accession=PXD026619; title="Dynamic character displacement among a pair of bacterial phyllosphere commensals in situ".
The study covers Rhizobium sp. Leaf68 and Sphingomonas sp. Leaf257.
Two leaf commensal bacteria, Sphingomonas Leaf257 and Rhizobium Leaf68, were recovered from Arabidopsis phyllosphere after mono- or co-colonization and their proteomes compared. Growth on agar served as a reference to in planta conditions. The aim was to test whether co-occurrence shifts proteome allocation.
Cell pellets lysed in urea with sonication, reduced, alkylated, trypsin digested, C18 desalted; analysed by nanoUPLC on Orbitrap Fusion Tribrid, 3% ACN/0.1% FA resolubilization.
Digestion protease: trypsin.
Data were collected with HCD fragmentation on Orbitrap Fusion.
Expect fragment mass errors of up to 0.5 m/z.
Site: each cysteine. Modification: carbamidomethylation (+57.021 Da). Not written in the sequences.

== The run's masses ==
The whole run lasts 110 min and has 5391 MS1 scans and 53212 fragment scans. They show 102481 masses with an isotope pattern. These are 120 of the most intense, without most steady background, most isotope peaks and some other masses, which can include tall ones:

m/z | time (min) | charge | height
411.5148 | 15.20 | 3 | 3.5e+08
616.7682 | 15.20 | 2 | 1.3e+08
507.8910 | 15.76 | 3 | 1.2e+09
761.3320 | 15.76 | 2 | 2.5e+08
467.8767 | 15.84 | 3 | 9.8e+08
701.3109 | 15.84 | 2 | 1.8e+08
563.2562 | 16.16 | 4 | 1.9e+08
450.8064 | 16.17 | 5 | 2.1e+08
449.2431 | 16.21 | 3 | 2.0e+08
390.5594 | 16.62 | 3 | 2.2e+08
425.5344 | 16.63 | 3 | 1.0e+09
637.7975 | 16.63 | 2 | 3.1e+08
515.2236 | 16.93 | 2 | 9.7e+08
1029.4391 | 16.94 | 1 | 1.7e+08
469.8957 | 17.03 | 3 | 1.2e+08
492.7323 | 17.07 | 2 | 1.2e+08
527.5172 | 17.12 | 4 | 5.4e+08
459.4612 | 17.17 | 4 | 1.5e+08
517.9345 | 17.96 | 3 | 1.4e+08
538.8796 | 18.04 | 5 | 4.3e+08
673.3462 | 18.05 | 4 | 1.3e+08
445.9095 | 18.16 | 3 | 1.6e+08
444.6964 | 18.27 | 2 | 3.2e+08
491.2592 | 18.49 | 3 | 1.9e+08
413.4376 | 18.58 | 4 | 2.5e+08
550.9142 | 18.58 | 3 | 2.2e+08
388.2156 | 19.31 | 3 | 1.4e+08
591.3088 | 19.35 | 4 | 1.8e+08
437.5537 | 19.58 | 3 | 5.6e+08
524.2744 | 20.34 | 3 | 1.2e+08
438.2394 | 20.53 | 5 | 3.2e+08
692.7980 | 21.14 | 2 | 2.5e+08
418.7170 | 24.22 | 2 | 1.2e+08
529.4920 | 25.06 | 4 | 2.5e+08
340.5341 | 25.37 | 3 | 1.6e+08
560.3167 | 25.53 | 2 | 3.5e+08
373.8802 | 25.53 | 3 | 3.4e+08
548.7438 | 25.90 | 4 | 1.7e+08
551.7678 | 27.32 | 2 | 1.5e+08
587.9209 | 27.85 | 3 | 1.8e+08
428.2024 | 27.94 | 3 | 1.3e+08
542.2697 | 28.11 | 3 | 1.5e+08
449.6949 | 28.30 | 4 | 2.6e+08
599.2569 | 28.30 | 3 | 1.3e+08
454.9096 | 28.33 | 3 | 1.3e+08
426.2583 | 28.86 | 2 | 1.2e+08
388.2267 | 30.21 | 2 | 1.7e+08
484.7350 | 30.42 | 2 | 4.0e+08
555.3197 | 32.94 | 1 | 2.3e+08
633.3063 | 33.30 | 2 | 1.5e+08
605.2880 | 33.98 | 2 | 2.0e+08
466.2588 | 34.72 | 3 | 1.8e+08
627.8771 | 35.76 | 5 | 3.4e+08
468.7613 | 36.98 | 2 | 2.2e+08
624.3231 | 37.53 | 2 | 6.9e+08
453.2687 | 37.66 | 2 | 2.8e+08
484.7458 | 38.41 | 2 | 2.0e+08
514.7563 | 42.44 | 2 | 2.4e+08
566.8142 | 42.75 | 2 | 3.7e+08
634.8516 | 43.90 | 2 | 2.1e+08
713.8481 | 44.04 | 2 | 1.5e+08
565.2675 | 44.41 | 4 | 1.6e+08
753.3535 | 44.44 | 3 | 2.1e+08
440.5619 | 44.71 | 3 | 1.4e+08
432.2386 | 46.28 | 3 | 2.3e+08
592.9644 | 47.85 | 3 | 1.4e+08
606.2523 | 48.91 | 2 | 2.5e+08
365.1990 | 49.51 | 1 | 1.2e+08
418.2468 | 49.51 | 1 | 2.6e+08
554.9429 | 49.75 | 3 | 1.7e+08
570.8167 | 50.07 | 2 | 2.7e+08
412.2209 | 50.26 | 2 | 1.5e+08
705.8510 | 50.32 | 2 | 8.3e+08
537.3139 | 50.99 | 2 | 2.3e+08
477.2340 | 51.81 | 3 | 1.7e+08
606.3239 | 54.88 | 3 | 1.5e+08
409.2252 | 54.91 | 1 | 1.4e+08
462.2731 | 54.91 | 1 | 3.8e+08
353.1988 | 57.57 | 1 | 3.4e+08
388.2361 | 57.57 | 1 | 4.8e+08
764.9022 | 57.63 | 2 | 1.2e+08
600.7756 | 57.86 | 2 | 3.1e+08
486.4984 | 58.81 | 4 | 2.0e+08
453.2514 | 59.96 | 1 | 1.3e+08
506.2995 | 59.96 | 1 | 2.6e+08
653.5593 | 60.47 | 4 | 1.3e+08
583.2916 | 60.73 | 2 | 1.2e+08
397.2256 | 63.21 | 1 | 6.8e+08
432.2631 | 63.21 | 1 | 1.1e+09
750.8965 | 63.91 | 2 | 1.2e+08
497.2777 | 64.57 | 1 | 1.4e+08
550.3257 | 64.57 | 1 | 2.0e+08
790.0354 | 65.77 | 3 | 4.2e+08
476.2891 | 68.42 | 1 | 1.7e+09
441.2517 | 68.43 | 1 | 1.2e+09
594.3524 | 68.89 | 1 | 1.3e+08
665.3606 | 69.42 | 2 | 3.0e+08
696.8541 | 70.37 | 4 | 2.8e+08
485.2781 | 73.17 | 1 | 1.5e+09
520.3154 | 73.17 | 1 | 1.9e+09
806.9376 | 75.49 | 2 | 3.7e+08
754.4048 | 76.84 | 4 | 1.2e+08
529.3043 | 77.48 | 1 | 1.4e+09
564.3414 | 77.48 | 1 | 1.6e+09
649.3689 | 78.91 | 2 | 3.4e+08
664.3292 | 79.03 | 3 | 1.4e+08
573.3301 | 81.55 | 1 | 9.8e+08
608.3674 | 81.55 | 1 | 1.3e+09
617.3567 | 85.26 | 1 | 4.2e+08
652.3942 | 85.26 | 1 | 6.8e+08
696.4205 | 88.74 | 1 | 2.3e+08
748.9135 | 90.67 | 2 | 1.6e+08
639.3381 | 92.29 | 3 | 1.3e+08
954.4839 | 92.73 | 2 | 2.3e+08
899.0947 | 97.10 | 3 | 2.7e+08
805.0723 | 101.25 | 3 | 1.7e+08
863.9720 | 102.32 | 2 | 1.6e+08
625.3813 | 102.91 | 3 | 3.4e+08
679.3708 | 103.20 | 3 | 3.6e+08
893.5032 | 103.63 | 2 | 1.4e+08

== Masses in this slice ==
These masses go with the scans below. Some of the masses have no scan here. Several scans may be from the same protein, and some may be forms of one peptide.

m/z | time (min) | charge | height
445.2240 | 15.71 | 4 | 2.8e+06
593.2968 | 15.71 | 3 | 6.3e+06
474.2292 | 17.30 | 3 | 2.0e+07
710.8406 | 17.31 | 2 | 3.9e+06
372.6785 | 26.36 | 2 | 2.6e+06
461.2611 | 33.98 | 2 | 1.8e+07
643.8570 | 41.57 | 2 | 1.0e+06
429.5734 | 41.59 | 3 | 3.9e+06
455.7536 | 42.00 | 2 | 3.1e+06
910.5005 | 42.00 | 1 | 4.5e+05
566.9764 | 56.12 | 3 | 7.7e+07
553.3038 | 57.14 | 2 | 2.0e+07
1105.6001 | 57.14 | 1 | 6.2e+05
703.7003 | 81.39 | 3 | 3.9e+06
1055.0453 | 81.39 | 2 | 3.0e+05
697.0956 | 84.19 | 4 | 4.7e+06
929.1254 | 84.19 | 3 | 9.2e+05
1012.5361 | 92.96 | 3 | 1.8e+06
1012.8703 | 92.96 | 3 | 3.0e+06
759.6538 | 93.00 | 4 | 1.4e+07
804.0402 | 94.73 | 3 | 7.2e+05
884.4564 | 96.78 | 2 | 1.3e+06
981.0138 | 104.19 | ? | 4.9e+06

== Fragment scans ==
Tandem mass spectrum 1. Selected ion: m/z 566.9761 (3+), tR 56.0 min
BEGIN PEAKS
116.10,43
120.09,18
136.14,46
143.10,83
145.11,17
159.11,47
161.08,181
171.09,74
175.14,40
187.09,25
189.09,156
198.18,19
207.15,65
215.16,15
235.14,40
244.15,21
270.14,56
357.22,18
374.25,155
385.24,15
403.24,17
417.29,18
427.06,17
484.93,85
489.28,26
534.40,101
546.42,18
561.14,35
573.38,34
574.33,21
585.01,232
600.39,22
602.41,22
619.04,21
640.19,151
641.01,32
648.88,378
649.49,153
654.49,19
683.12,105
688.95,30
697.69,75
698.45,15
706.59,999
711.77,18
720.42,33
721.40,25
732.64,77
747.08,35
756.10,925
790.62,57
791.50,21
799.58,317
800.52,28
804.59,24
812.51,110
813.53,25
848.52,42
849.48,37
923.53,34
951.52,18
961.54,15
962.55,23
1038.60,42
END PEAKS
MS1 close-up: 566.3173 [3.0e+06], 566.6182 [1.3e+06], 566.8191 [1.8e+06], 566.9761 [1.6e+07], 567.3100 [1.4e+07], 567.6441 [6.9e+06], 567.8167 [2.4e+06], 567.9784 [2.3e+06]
Assignments: {"y(12)^2": 706.59, "y(13)^2": 756.10, "y(11)^2": 648.88, "y(14)^2": 799.58, "y(10)^2": 585.01, "a(2)": 161.08, "b(2)": 189.09, "y(3)": 374.25, "y(11)-18^2": 640.19, "y(7)": 812.51, "y(9)^2": 534.40, "y(8)^2": 484.93, "b(2)-18": 171.09, "b(3)-18": 270.14, "y(1)": 175.14, "precursor-18^3": 561.14, "y(4)": 489.28, "y(7) 13C": 813.53, "y(5)": 602.41}
Candidate: TSVDQTVRPLIDQAR
Confidence in the match: likely, 70%
Alternative assignments: TSVDQTVRPLLDQAR (unlikely, 25%)
Source protein: CsbD family protein (N4G62_04240, A0ABU5LMS8, Sphingomonas sanguinis)

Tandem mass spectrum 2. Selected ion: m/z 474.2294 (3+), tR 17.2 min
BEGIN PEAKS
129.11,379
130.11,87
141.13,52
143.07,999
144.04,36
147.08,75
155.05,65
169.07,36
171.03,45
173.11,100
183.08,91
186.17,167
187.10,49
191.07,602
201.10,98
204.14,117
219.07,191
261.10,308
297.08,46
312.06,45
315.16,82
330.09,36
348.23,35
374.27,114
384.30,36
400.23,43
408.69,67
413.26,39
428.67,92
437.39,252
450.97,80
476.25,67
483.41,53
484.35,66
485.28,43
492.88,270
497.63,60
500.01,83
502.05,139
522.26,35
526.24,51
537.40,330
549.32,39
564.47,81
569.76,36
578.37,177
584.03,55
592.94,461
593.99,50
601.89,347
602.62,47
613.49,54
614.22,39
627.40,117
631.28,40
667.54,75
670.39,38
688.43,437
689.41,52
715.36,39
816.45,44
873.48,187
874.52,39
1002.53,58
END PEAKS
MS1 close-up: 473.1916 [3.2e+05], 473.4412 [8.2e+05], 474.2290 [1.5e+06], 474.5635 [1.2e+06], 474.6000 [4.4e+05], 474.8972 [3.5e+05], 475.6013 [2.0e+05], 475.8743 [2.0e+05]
Assignments: {"a(2)": 191.07, "y(12)-18^2": 592.94, "y(7)": 688.43, "y(1)-18": 129.11, "y(12)^2": 601.89, "y(11)^2": 537.40, "y(3)": 261.10, "y(10)-18^2": 492.88, "y(9)^2": 437.39, "b(2)": 219.07, "y(9)": 873.48, "y(2)-18": 186.17, "y(10)^2": 502.05, "y(2)": 204.14, "y(4)": 374.27, "b(2)-18": 201.10, "y(13)^2": 667.54, "y(1)": 147.08, "y(8)^2": 408.69, "y(5)-18": 484.35, "y(10)": 1002.53, "y(7) 13C": 689.41, "y(8)": 816.45, "y(6)": 631.28, "y(9) 13C": 874.52, "y(7)-18": 670.39, "b(3)-18": 330.09, "b(3)": 348.23}
Candidate: SMEAEGKGEQLGGK
Confidence in the match: confident, 99%
Source protein: CsbD family protein (N4G62_04240, A0ABU5LMS8, Sphingomonas sanguinis)

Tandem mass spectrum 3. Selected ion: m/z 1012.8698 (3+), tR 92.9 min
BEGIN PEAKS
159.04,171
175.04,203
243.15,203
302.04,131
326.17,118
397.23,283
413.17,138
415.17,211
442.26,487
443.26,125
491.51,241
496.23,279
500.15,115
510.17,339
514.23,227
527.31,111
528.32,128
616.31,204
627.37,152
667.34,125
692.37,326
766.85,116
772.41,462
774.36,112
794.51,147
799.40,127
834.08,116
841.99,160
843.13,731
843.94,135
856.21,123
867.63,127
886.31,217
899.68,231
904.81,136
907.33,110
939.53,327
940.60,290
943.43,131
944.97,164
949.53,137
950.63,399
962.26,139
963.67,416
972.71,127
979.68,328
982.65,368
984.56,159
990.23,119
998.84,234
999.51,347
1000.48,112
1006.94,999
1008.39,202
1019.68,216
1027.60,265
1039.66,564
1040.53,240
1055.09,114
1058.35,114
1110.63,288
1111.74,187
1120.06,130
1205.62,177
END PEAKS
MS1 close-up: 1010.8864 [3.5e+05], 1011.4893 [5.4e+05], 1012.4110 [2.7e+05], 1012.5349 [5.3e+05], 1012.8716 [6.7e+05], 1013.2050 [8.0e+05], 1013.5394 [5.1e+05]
Assignments: {"precursor-18^3": 1006.94, "b(15)^2": 843.13, "y(10)": 1039.66, "y(7)": 772.41, "b(17)^2": 963.67, "y(26)^3": 950.63, "y(9)": 982.65, "b(18)^2": 999.51, "y(27)^3": 979.68, "b(13)^2": 692.37, "y(11)": 1110.63, "b(5)-18": 496.23, "b(19)^2": 1027.60, "y(10) 13C": 1040.53, "b(16)^2": 899.68, "b(5)": 514.23, "y(18)^2": 1019.68, "y(5)": 616.31, "y(1)": 175.04, "y(11) 13C": 1111.74, "immonium W": 159.04, "b(6)": 627.37, "y(8)-18": 867.63, "b(8)": 799.40, "b(18)-18^2": 990.23, "b(15)-18^2": 834.08, "b(10)^2 or y(4)-17": 500.15, "y(19)^2": 1055.09}
Candidate: VSVDLIGDKANRDWDIQAGPIGVVNLDR selected as M+1
Confidence in the match: confident, 98%
Source protein: Structural protein MipA (NS258_11185, A0A147J7K9, Sphingomonas sanguinis)

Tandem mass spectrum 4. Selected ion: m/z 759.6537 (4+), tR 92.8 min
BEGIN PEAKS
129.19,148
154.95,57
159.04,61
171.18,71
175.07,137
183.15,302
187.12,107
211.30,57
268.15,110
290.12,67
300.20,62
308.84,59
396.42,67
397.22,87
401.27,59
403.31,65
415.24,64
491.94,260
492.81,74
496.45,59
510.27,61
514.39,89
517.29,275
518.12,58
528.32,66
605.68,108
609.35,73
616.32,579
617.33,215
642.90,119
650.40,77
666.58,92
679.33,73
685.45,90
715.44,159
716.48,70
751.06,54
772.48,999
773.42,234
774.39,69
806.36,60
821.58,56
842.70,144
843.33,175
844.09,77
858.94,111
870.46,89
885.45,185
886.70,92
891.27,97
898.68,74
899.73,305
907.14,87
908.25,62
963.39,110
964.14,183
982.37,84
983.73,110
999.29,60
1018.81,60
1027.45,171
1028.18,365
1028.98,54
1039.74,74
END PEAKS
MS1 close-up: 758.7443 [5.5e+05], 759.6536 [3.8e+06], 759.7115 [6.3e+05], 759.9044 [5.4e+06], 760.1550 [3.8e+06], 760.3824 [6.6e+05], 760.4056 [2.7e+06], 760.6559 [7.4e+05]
Assignments: {"y(7)": 772.48, "y(5)": 616.32, "b(16)^2": 899.73, "y(4)": 517.29, "y(9)^2": 491.94, "y(7) 13C": 773.42, "y(5) 13C": 617.33, "y(8)": 885.45, "b(15)^2": 843.33, "b(19)^2": 1027.45, "y(6)": 715.44, "y(1)": 175.07, "b(17)^3": 642.90, "b(17)^2": 963.39, "b(3)-18": 268.15, "b(2)": 187.12, "b(19)^3": 685.45, "b(5)": 514.39, "y(10)": 1039.74, "b(6)-18": 609.35, "y(6) 13C": 716.48, "y(2)": 290.12, "y(3)": 403.31, "y(5)^2": 308.84, "b(4)": 401.27, "y(4) 13C": 518.12}
Candidate: VSVDLIGDKANRDWDIQAGPIGVVNLDR
Confidence in the match: confident, 99%
Source protein: Structural protein MipA (NS258_11185, A0A147J7K9, Sphingomonas sanguinis)

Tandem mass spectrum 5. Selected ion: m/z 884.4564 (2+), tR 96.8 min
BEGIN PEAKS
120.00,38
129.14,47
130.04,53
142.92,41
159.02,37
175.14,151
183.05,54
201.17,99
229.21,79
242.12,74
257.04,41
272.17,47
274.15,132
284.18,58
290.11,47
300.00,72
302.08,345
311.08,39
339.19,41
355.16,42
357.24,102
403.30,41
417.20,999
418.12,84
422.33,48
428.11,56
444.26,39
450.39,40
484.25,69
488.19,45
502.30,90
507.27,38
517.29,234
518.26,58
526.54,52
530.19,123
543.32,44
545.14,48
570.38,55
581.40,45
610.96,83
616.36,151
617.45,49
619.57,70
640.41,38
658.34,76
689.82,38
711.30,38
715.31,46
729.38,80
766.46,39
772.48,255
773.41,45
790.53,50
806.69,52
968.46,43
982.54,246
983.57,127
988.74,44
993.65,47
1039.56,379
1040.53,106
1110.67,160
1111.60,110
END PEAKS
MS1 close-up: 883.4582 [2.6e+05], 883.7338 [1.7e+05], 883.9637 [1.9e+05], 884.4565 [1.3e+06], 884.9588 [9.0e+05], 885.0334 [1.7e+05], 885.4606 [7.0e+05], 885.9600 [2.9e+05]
Against scan 4, this peptide measures about 1267.69 Da lighter. Shared peaks include scan 4's y(1), y(2), y(3), y(4), y(5), y(6), y(7) and y(10).
Assignments: {"b(3)": 417.20, "y(10)": 1039.56, "b(2)": 302.08, "y(7)": 772.48, "y(9)": 982.54, "y(4)": 517.29, "y(11)": 1110.67, "y(1)": 175.14, "y(5)": 616.36, "a(2)": 274.15, "y(9) 13C": 983.57, "b(4)": 530.19, "y(11) 13C": 1111.60, "y(10) 13C": 1040.53, "a(4)": 502.30, "b(3) 13C": 418.12, "y(12)-18^2": 610.96, "b(6)": 729.38, "b(5)": 658.34, "b(2)-18": 284.18, "y(4) 13C": 518.26, "y(5) 13C": 617.45, "y(2)-18": 272.17, "y(2)": 290.11, "y(6)": 715.31, "y(7) 13C": 773.41, "a(9)": 968.46, "y(3)": 403.30, "b(5)-18": 640.41, "b(6)-18": 711.30, "immonium W": 159.02}
Candidate: DWDIQAGPIGVVNLDR
Confidence in the match: confident, 99%
Source protein: Structural protein MipA (NS258_11185, A0A147J7K9, Sphingomonas sanguinis)

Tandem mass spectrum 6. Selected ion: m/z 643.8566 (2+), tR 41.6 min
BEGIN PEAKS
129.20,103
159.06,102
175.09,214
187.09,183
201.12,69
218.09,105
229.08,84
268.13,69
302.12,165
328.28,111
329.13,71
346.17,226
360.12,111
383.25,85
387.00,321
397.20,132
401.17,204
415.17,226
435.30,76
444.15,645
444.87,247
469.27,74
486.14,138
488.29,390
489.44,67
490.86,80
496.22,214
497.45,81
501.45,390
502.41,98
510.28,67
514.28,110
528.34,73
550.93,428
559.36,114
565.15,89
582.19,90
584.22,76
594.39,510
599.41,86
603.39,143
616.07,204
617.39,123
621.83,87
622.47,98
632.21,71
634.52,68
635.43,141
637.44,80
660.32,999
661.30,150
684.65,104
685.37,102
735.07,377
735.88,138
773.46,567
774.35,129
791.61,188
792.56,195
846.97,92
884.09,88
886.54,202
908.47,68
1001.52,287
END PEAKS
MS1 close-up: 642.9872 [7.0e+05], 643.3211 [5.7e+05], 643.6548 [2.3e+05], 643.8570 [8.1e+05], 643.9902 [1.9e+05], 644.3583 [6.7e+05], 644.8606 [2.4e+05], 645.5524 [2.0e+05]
Against scan 4, the neutral mass is about 1748.89 Da lighter. The peaks in common include that scan's b(2), b(4), b(5) and y(1).
Assignments: {"y(6)": 660.32, "y(8)^2": 444.15, "y(7)": 773.46, "y(11)^2": 594.39, "y(10)^2": 550.93, "y(4)": 488.29, "y(9)^2": 501.45, "y(7)^2": 387.00, "y(9)": 1001.52, "y(1)": 175.09, "b(5)-18": 496.22, "b(4)": 401.17, "y(8)": 886.54, "b(2)": 187.09, "y(6) 13C": 661.30, "y(5)": 603.39, "y(7) 13C": 774.35, "y(3)": 360.12, "b(5)": 514.28, "a(2)": 159.06, "a(6)": 599.41, "b(4)-18": 383.25, "b(3)-18": 268.13, "y(4) 13C": 489.44}
Candidate: VSVDLIGDKANR
Confidence in the match: confident, 99%
Source protein: Structural protein MipA (NS258_11185, A0A147J7K9, Sphingomonas sanguinis)

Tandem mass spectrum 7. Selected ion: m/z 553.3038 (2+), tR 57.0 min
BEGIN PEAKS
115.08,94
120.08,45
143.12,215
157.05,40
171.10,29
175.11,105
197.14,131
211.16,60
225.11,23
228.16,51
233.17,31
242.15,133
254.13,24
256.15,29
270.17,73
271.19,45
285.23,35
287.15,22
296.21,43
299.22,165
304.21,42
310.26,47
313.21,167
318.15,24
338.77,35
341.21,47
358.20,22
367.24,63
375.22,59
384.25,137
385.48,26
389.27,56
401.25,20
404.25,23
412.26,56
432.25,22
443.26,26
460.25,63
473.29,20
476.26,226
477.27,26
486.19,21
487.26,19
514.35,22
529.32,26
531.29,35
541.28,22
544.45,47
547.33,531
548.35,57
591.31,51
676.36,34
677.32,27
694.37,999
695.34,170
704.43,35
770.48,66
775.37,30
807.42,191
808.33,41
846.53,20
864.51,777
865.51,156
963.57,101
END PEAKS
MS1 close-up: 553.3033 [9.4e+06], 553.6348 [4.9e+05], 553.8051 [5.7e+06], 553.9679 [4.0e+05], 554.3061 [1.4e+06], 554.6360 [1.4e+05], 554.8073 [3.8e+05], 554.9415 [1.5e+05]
Assignments: {"y(6)": 694.37, "y(8)": 864.51, "y(5)": 547.33, "y(4)": 476.26, "b(2)": 143.12, "y(7)": 807.42, "y(6) 13C": 695.34, "b(4)": 299.22, "y(8) 13C": 865.51, "a(5)": 384.25, "b(3)": 242.15, "y(1)": 175.11, "y(9)": 963.57, "a(2)": 115.08, "y(3)": 375.22, "y(5) 13C": 548.35, "b(5)": 412.26, "immonium F": 120.08, "y(2)": 304.21, "y(7) 13C": 808.33, "y(6)-18": 676.36, "y(4) 13C": 477.27, "y(5)-18": 529.32, "y(7)^2": 404.25, "y(3)-17": 358.20, "y(2)-17": 287.15, "b(6)-18": 541.28, "y(8)-18": 846.53}
Candidate: AAVGLFATAER
Confidence in the match: confident, 99%
Source protein: Structural protein MipA (NS258_11185, A0A147J7K9, Sphingomonas sanguinis)

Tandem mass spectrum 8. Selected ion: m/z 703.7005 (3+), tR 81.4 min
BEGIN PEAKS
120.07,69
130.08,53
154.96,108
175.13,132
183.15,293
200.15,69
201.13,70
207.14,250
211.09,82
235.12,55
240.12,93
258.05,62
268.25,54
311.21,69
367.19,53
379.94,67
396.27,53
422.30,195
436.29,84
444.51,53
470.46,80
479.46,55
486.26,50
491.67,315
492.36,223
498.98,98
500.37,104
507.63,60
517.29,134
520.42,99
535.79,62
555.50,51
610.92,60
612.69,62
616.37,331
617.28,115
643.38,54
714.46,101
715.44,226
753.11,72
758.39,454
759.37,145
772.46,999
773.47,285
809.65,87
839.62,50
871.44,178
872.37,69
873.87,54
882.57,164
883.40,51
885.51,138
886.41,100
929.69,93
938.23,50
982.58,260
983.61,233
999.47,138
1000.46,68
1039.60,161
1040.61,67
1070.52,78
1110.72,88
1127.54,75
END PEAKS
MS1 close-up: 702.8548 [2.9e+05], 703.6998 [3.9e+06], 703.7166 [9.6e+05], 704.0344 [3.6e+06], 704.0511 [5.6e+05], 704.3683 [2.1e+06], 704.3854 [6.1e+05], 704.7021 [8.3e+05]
Relative to scan 5, the neutral mass is about 341.18 Da heavier. Recurring here: that scan's y(1), y(4), y(5), y(6), y(7), y(9), y(10) and y(11). Shifted by that mass: that scan's b(2) to 643.38 (b(5) here), b(3) to 758.39 (b(6) here), b(4) to 871.44 (b(7) here), b(5) to 999.47 (b(8) here), b(6) to 1070.52 (b(9) here).
Assignments: {"y(7)": 772.46, "b(6)": 758.39, "y(5)": 616.37, "y(9)^2": 491.67, "y(7) 13C": 773.47, "y(9)": 982.58, "y(6)": 715.44, "b(7)": 871.44, "y(10)": 1039.60, "b(6) 13C": 759.37, "y(8)": 885.51, "b(8)": 999.47, "y(4)": 517.29, "y(1)": 175.13, "y(5) 13C": 617.28, "b(8)^2": 500.37, "y(8) 13C": 886.41, "y(10)^2": 520.42, "y(11)": 1110.72, "b(7)^2": 436.29, "b(9)": 1070.52, "b(10)": 1127.54, "b(7) 13C": 872.37, "b(8) 13C": 1000.46, "y(10) 13C": 1040.61, "b(9)^2": 535.79, "y(12)-18^2": 610.92, "b(5)": 643.38}
Candidate: ANRDWDIQAGPIGVVNLDR
Confidence in the match: confident, 99%
Source protein: Structural protein MipA (NS258_11185, A0A147J7K9, Sphingomonas sanguinis)

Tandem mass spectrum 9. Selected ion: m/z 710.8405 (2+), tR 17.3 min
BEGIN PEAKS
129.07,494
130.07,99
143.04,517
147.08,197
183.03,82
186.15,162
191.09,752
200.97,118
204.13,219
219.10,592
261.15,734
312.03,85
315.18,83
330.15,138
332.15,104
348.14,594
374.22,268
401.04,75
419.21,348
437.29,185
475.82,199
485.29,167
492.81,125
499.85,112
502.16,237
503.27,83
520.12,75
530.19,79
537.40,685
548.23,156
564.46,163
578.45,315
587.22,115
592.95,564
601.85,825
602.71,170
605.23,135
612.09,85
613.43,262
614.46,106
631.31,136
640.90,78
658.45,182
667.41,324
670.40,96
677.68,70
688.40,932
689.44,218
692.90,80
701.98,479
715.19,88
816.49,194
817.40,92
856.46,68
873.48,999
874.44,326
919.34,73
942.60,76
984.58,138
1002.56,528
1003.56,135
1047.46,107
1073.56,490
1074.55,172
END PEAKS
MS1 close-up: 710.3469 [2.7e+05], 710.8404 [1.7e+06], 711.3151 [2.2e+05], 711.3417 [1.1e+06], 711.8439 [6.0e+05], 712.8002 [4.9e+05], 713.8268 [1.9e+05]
The same neutral mass as scan 2, at another charge and at about the same time. Recurring here: that scan's y(7), y(8), y(9), y(9)^2, y(10), y(11)^2, y(12)^2 and y(13)^2.
Assignments: {"y(9)": 873.48, "y(7)": 688.40, "y(12)^2": 601.85, "a(2)": 191.09, "y(3)": 261.15, "y(11)^2": 537.40, "b(3)": 348.14, "b(2)": 219.10, "y(10)": 1002.56, "y(1)-18": 129.07, "y(11)": 1073.56, "precursor-18^2": 701.98, "b(4)": 419.21, "y(9) 13C": 874.44, "y(13)^2": 667.41, "y(4)": 374.22, "y(6)-18": 613.43, "y(5) or y(10)^2": 502.16, "y(2)": 204.13, "y(7) 13C": 689.44, "y(1)": 147.08, "y(8)": 816.49, "y(9)^2": 437.29, "y(11) 13C": 1074.55, "y(5)-17": 485.29, "y(2)-18": 186.15, "b(5)": 548.23, "b(3)-18": 330.15, "y(6)": 631.31, "b(6)": 605.23, "y(10) 13C": 1003.56, "b(2)-18": 200.97, "b(6)-18": 587.22, "b(10)": 1047.46, "y(6)-18 13C": 614.46, "y(8) 13C": 817.40, "b(5)-18": 530.19, "b(4)-18": 401.04, "a(5)": 520.12, "b(9)": 919.34, "y(9)-17": 856.46}
Candidate: SMEAEGKGEQLGGK
Confidence in the match: confident, 99%
Source protein: CsbD family protein (N4G62_04240, A0ABU5LMS8, Sphingomonas sanguinis)

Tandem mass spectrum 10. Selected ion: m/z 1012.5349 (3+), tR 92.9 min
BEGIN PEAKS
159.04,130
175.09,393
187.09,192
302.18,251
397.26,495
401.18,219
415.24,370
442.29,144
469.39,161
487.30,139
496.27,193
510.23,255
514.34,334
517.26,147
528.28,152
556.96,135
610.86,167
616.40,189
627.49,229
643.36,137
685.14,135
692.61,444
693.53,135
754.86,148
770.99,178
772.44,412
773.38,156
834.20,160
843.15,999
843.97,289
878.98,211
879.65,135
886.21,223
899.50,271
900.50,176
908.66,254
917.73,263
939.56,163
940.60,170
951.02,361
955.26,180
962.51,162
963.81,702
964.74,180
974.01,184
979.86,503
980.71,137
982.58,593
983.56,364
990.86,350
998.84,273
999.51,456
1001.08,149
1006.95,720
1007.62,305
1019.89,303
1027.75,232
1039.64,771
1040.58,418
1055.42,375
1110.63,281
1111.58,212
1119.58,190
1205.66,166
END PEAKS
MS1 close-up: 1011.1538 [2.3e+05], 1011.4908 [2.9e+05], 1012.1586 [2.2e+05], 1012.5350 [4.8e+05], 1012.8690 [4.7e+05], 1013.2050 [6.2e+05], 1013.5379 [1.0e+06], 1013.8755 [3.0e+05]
The same neutral mass as scan 4, in a different charge state and at about the same time. Recurring here: scan 4's b(15)^2, b(17)^2, b(19)^2, y(1), y(4), y(5), y(7) and y(10).
Assignments: {"b(15)^2": 843.15, "y(10)": 1039.64, "b(17)^2": 963.81, "y(9)": 982.58, "y(27)^3": 979.86, "b(13)^2": 692.61, "y(10) 13C": 1040.58, "y(7)": 772.44, "y(1)": 175.09, "y(19)^2": 1055.42, "y(9) 13C": 983.56, "b(5)": 514.34, "y(18)^2": 1019.89, "y(11)": 1110.63, "b(16)^2 or a(9)": 899.50, "y(25)^3": 917.73, "b(19)^2": 1027.75, "b(6)": 627.49, "b(4)": 401.18, "y(11) 13C": 1111.58, "b(5)-18": 496.27, "b(2)": 187.09, "y(20)^2": 1119.58, "y(5)": 616.40, "y(17)^2": 962.51, "y(7) 13C": 773.38, "y(4)": 517.26, "b(11)^2": 556.96, "immonium W": 159.04}
Candidate: VSVDLIGDKANRDWDIQAGPIGVVNLDR
Confidence in the match: confident, 99%
Source protein: Structural protein MipA (NS258_11185, A0A147J7K9, Sphingomonas sanguinis)

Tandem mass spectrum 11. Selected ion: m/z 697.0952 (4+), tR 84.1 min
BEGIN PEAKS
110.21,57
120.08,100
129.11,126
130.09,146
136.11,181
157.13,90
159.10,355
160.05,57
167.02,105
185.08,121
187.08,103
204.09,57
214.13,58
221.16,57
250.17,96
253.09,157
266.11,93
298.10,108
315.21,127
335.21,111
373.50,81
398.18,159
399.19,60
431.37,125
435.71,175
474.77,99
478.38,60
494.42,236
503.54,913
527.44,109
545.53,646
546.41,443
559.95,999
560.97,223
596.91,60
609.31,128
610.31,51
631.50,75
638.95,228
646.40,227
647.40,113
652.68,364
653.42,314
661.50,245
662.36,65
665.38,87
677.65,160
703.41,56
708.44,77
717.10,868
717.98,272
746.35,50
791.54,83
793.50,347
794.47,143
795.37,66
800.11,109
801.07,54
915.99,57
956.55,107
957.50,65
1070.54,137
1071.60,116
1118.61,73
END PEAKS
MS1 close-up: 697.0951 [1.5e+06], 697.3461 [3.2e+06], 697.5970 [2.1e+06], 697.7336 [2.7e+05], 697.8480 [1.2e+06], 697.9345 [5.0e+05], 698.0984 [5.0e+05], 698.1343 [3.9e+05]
Assignments: {"b(11)^2": 559.95, "b(10)^2": 503.54, "b(13)^2": 717.10, "y(5)": 545.53, "b(12)^2": 652.68, "immonium W": 159.10, "y(7)": 793.50, "y(6)": 646.40, "immonium Y": 136.11, "b(12)^3": 435.71, "y(12)^2": 677.65, "b(2)": 253.09, "y(1)-17": 130.09, "y(7) 13C": 794.47, "y(9)": 1070.54, "b(6)": 609.31, "y(1)-18": 129.11, "b(8)^2": 431.37, "y(9) 13C": 1071.60, "y(6) 13C": 647.40, "y(3)": 335.21, "b(15)-18^2": 800.11, "y(8)": 956.55, "immonium F": 120.08, "b(9)^2": 474.77, "b(11)": 1118.61, "y(8) 13C": 957.50, "b(6) 13C": 610.31, "b(7)": 746.35}
Candidate: HDVTGVHDSGIWQPSVNYFTPLSTK
Confidence in the match: confident, 99%
Source protein: Structural protein MipA (NS258_11185, A0A147J7K9, Sphingomonas sanguinis)

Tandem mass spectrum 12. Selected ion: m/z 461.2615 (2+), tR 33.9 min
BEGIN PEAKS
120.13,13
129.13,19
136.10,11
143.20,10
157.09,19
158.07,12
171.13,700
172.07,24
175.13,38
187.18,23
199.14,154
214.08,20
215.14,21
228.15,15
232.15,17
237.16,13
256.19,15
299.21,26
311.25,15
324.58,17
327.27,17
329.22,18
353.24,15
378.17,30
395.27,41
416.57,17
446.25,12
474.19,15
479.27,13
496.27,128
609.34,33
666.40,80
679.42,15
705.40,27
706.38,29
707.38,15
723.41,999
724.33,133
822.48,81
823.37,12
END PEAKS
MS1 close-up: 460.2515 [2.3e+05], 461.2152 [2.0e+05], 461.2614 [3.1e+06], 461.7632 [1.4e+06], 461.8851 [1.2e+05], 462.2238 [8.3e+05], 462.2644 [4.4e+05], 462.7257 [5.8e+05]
Assignments: {"y(7)": 723.41, "a(2)": 171.13, "b(2)": 199.14, "y(7) 13C": 724.33, "y(4)": 496.27, "y(8)": 822.48, "y(6)": 666.40, "y(3)": 395.27, "y(1)": 175.13, "y(5)": 609.34, "y(3)-17": 378.17, "y(7)-17": 706.38, "y(7)-18": 705.40, "y(2)-17": 215.14, "y(2)-18": 214.08, "y(7)-17 13C": 707.38, "y(8) 13C": 823.37}
Candidate: VVGGLTYGR
Confidence in the match: confident, 99%
Source protein: Structural protein MipA (NS258_11185, A0A147J7K9, Sphingomonas sanguinis)

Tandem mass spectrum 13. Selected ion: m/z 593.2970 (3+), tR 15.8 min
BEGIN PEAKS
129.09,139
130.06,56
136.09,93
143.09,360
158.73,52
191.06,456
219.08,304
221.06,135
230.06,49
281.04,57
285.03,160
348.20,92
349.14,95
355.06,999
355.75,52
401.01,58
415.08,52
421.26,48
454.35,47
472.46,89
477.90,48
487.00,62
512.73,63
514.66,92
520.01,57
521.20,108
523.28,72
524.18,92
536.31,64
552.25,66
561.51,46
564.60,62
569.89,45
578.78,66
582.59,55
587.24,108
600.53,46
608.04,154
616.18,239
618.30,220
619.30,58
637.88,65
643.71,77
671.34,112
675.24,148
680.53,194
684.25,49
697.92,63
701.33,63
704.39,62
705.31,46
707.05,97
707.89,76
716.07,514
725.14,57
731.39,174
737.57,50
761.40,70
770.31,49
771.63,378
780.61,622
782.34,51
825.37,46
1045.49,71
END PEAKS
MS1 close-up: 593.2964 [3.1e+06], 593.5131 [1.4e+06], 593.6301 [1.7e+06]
Against scan 9, the neutral mass is about 357.20 Da heavier. Recurring here: scan 9's b(2) and b(3). Moved by the same mass, divided by the ion's charge: scan 9's y(2) to 561.51 (y(5) here), y(3) to 618.30 (y(6) here), y(4) to 731.39 (y(7) here), y(7) to 1045.49 (y(10) here), y(9)^2 to 616.18 (y(12)^2 here).
Assignments: {"y(15)^2": 780.61, "y(14)^2": 716.07, "a(2)": 191.06, "y(15)-18^2": 771.63, "b(2)": 219.08, "y(12)^2": 616.18, "y(6)": 618.30, "y(13)^2": 680.53, "y(7)": 731.39, "y(1)-18": 129.09, "y(13)-18^2": 671.34, "y(14)-18^2": 707.05, "y(10)^3": 349.14, "b(3)": 348.20, "b(10)^2": 524.18, "y(10)^2": 523.28, "y(10)": 1045.49, "b(13)^2": 637.88, "y(6) 13C": 619.30, "y(5)": 561.51}
Candidate: SMEAEGKGEQLGGKTQK
Confidence in the match: confident, 99%
Source protein: CsbD family protein (N4G62_04240, A0ABU5LMS8, Sphingomonas sanguinis)

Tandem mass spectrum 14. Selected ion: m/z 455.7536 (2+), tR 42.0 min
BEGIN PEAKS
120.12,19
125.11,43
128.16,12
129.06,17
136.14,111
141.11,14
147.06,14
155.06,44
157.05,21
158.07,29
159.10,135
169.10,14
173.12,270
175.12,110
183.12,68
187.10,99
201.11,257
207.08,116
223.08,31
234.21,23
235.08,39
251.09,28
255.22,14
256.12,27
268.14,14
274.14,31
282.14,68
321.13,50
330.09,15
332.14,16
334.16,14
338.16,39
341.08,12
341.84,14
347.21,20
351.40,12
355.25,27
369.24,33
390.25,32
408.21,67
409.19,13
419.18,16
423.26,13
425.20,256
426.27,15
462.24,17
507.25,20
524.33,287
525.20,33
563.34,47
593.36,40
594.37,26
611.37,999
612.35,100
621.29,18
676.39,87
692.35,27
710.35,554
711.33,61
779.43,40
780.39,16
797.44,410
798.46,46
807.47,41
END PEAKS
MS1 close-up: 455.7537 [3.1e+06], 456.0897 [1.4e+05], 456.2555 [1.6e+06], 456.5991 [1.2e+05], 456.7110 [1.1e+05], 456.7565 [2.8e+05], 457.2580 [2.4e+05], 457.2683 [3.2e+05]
Assignments: {"y(5)": 611.37, "y(6)": 710.35, "y(7)": 797.44, "y(4)": 524.33, "a(2)": 173.12, "b(2)": 201.11, "y(3)": 425.20, "immonium Y": 136.14, "y(1)": 175.12, "y(5) 13C": 612.35, "b(3)-18": 282.14, "b(2)-18": 183.12, "y(3)-17": 408.21, "y(6) 13C": 711.33, "y(2)-17": 321.13, "y(7) 13C": 798.46, "y(5)-18": 593.36, "y(7)-18": 779.43, "y(2)": 338.16, "y(4) 13C": 525.20, "b(4)-18": 369.24, "y(1)-17": 158.07, "y(6)-18": 692.35, "y(1)-18": 157.05, "y(4)-17": 507.25, "y(3) 13C": 426.27, "y(3)-17 13C": 409.19}
Candidate: LSVSVSYR
Confidence in the match: confident, 99%
Source protein: Structural protein MipA (NS258_11185, A0A147J7K9, Sphingomonas sanguinis)

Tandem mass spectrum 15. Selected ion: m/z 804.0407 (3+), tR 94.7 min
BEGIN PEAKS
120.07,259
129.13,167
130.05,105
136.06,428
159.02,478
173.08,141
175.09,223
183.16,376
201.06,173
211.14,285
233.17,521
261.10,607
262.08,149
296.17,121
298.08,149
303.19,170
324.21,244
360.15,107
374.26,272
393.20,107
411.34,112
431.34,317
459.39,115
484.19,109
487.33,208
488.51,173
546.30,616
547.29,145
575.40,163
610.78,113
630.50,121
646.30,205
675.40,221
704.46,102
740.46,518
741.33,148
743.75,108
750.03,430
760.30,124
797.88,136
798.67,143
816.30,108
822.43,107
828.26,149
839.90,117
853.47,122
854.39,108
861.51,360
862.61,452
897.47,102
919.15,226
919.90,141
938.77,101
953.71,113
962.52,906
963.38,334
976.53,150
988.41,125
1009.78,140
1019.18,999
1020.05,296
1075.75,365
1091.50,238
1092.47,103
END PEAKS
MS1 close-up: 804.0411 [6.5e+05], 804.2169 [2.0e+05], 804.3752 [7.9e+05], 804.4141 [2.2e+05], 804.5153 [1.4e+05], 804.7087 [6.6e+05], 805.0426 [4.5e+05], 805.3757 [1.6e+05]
Assignments: no assignments
Candidate: none found

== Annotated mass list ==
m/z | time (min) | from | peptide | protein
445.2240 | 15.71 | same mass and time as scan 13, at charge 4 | SMEAEGKGEQLGGKTQK | CsbD family protein (A0ABU5LMS8)
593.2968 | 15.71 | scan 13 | SMEAEGKGEQLGGKTQK | CsbD family protein (A0ABU5LMS8)
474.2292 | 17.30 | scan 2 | SMEAEGKGEQLGGK | CsbD family protein (A0ABU5LMS8)
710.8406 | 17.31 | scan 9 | SMEAEGKGEQLGGK | CsbD family protein (A0ABU5LMS8)
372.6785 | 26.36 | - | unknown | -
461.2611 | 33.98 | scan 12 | VVGGLTYGR | Structural protein MipA (A0A147J7K9)
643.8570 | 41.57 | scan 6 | VSVDLIGDKANR | Structural protein MipA (A0A147J7K9)
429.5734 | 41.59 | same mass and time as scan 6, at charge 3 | VSVDLIGDKANR | Structural protein MipA (A0A147J7K9)
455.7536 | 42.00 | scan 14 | LSVSVSYR | Structural protein MipA (A0A147J7K9)
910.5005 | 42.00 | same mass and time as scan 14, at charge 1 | LSVSVSYR | Structural protein MipA (A0A147J7K9)
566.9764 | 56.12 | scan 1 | TSVDQTVRPLIDQAR (I or L uncertain) | CsbD family protein (A0ABU5LMS8)
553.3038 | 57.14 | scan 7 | AAVGLFATAER | Structural protein MipA (A0A147J7K9)
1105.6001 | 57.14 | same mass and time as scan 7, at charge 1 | AAVGLFATAER | Structural protein MipA (A0A147J7K9)
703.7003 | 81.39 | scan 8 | ANRDWDIQAGPIGVVNLDR | Structural protein MipA (A0A147J7K9)
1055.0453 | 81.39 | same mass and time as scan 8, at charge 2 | ANRDWDIQAGPIGVVNLDR | Structural protein MipA (A0A147J7K9)
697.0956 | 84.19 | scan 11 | HDVTGVHDSGIWQPSVNYFTPLSTK | Structural protein MipA (A0A147J7K9)
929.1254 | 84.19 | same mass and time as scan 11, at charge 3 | HDVTGVHDSGIWQPSVNYFTPLSTK | Structural protein MipA (A0A147J7K9)
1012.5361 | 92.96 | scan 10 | VSVDLIGDKANRDWDIQAGPIGVVNLDR | Structural protein MipA (A0A147J7K9)
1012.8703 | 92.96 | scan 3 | VSVDLIGDKANRDWDIQAGPIGVVNLDR selected as M+1 | Structural protein MipA (A0A147J7K9)
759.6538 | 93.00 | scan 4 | VSVDLIGDKANRDWDIQAGPIGVVNLDR | Structural protein MipA (A0A147J7K9)
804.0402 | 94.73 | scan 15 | unknown | -
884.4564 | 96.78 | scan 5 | DWDIQAGPIGVVNLDR | Structural protein MipA (A0A147J7K9)
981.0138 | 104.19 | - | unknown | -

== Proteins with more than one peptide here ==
- Scans 1, 2, 9 and 13: 3 peptides of CsbD family protein (N4G62_04240, A0ABU5LMS8, Sphingomonas sanguinis). These scans cover residues 29-45 and 52-66 of its 94 residues.
- Scans 3, 4, 5, 6, 7, 8, 10, 11, 12 and 14: 8 peptides of Structural protein MipA (NS258_11185, A0A147J7K9, Sphingomonas sanguinis). These scans cover residues 77-104, 146-189 and 243-251 of its 281 residues.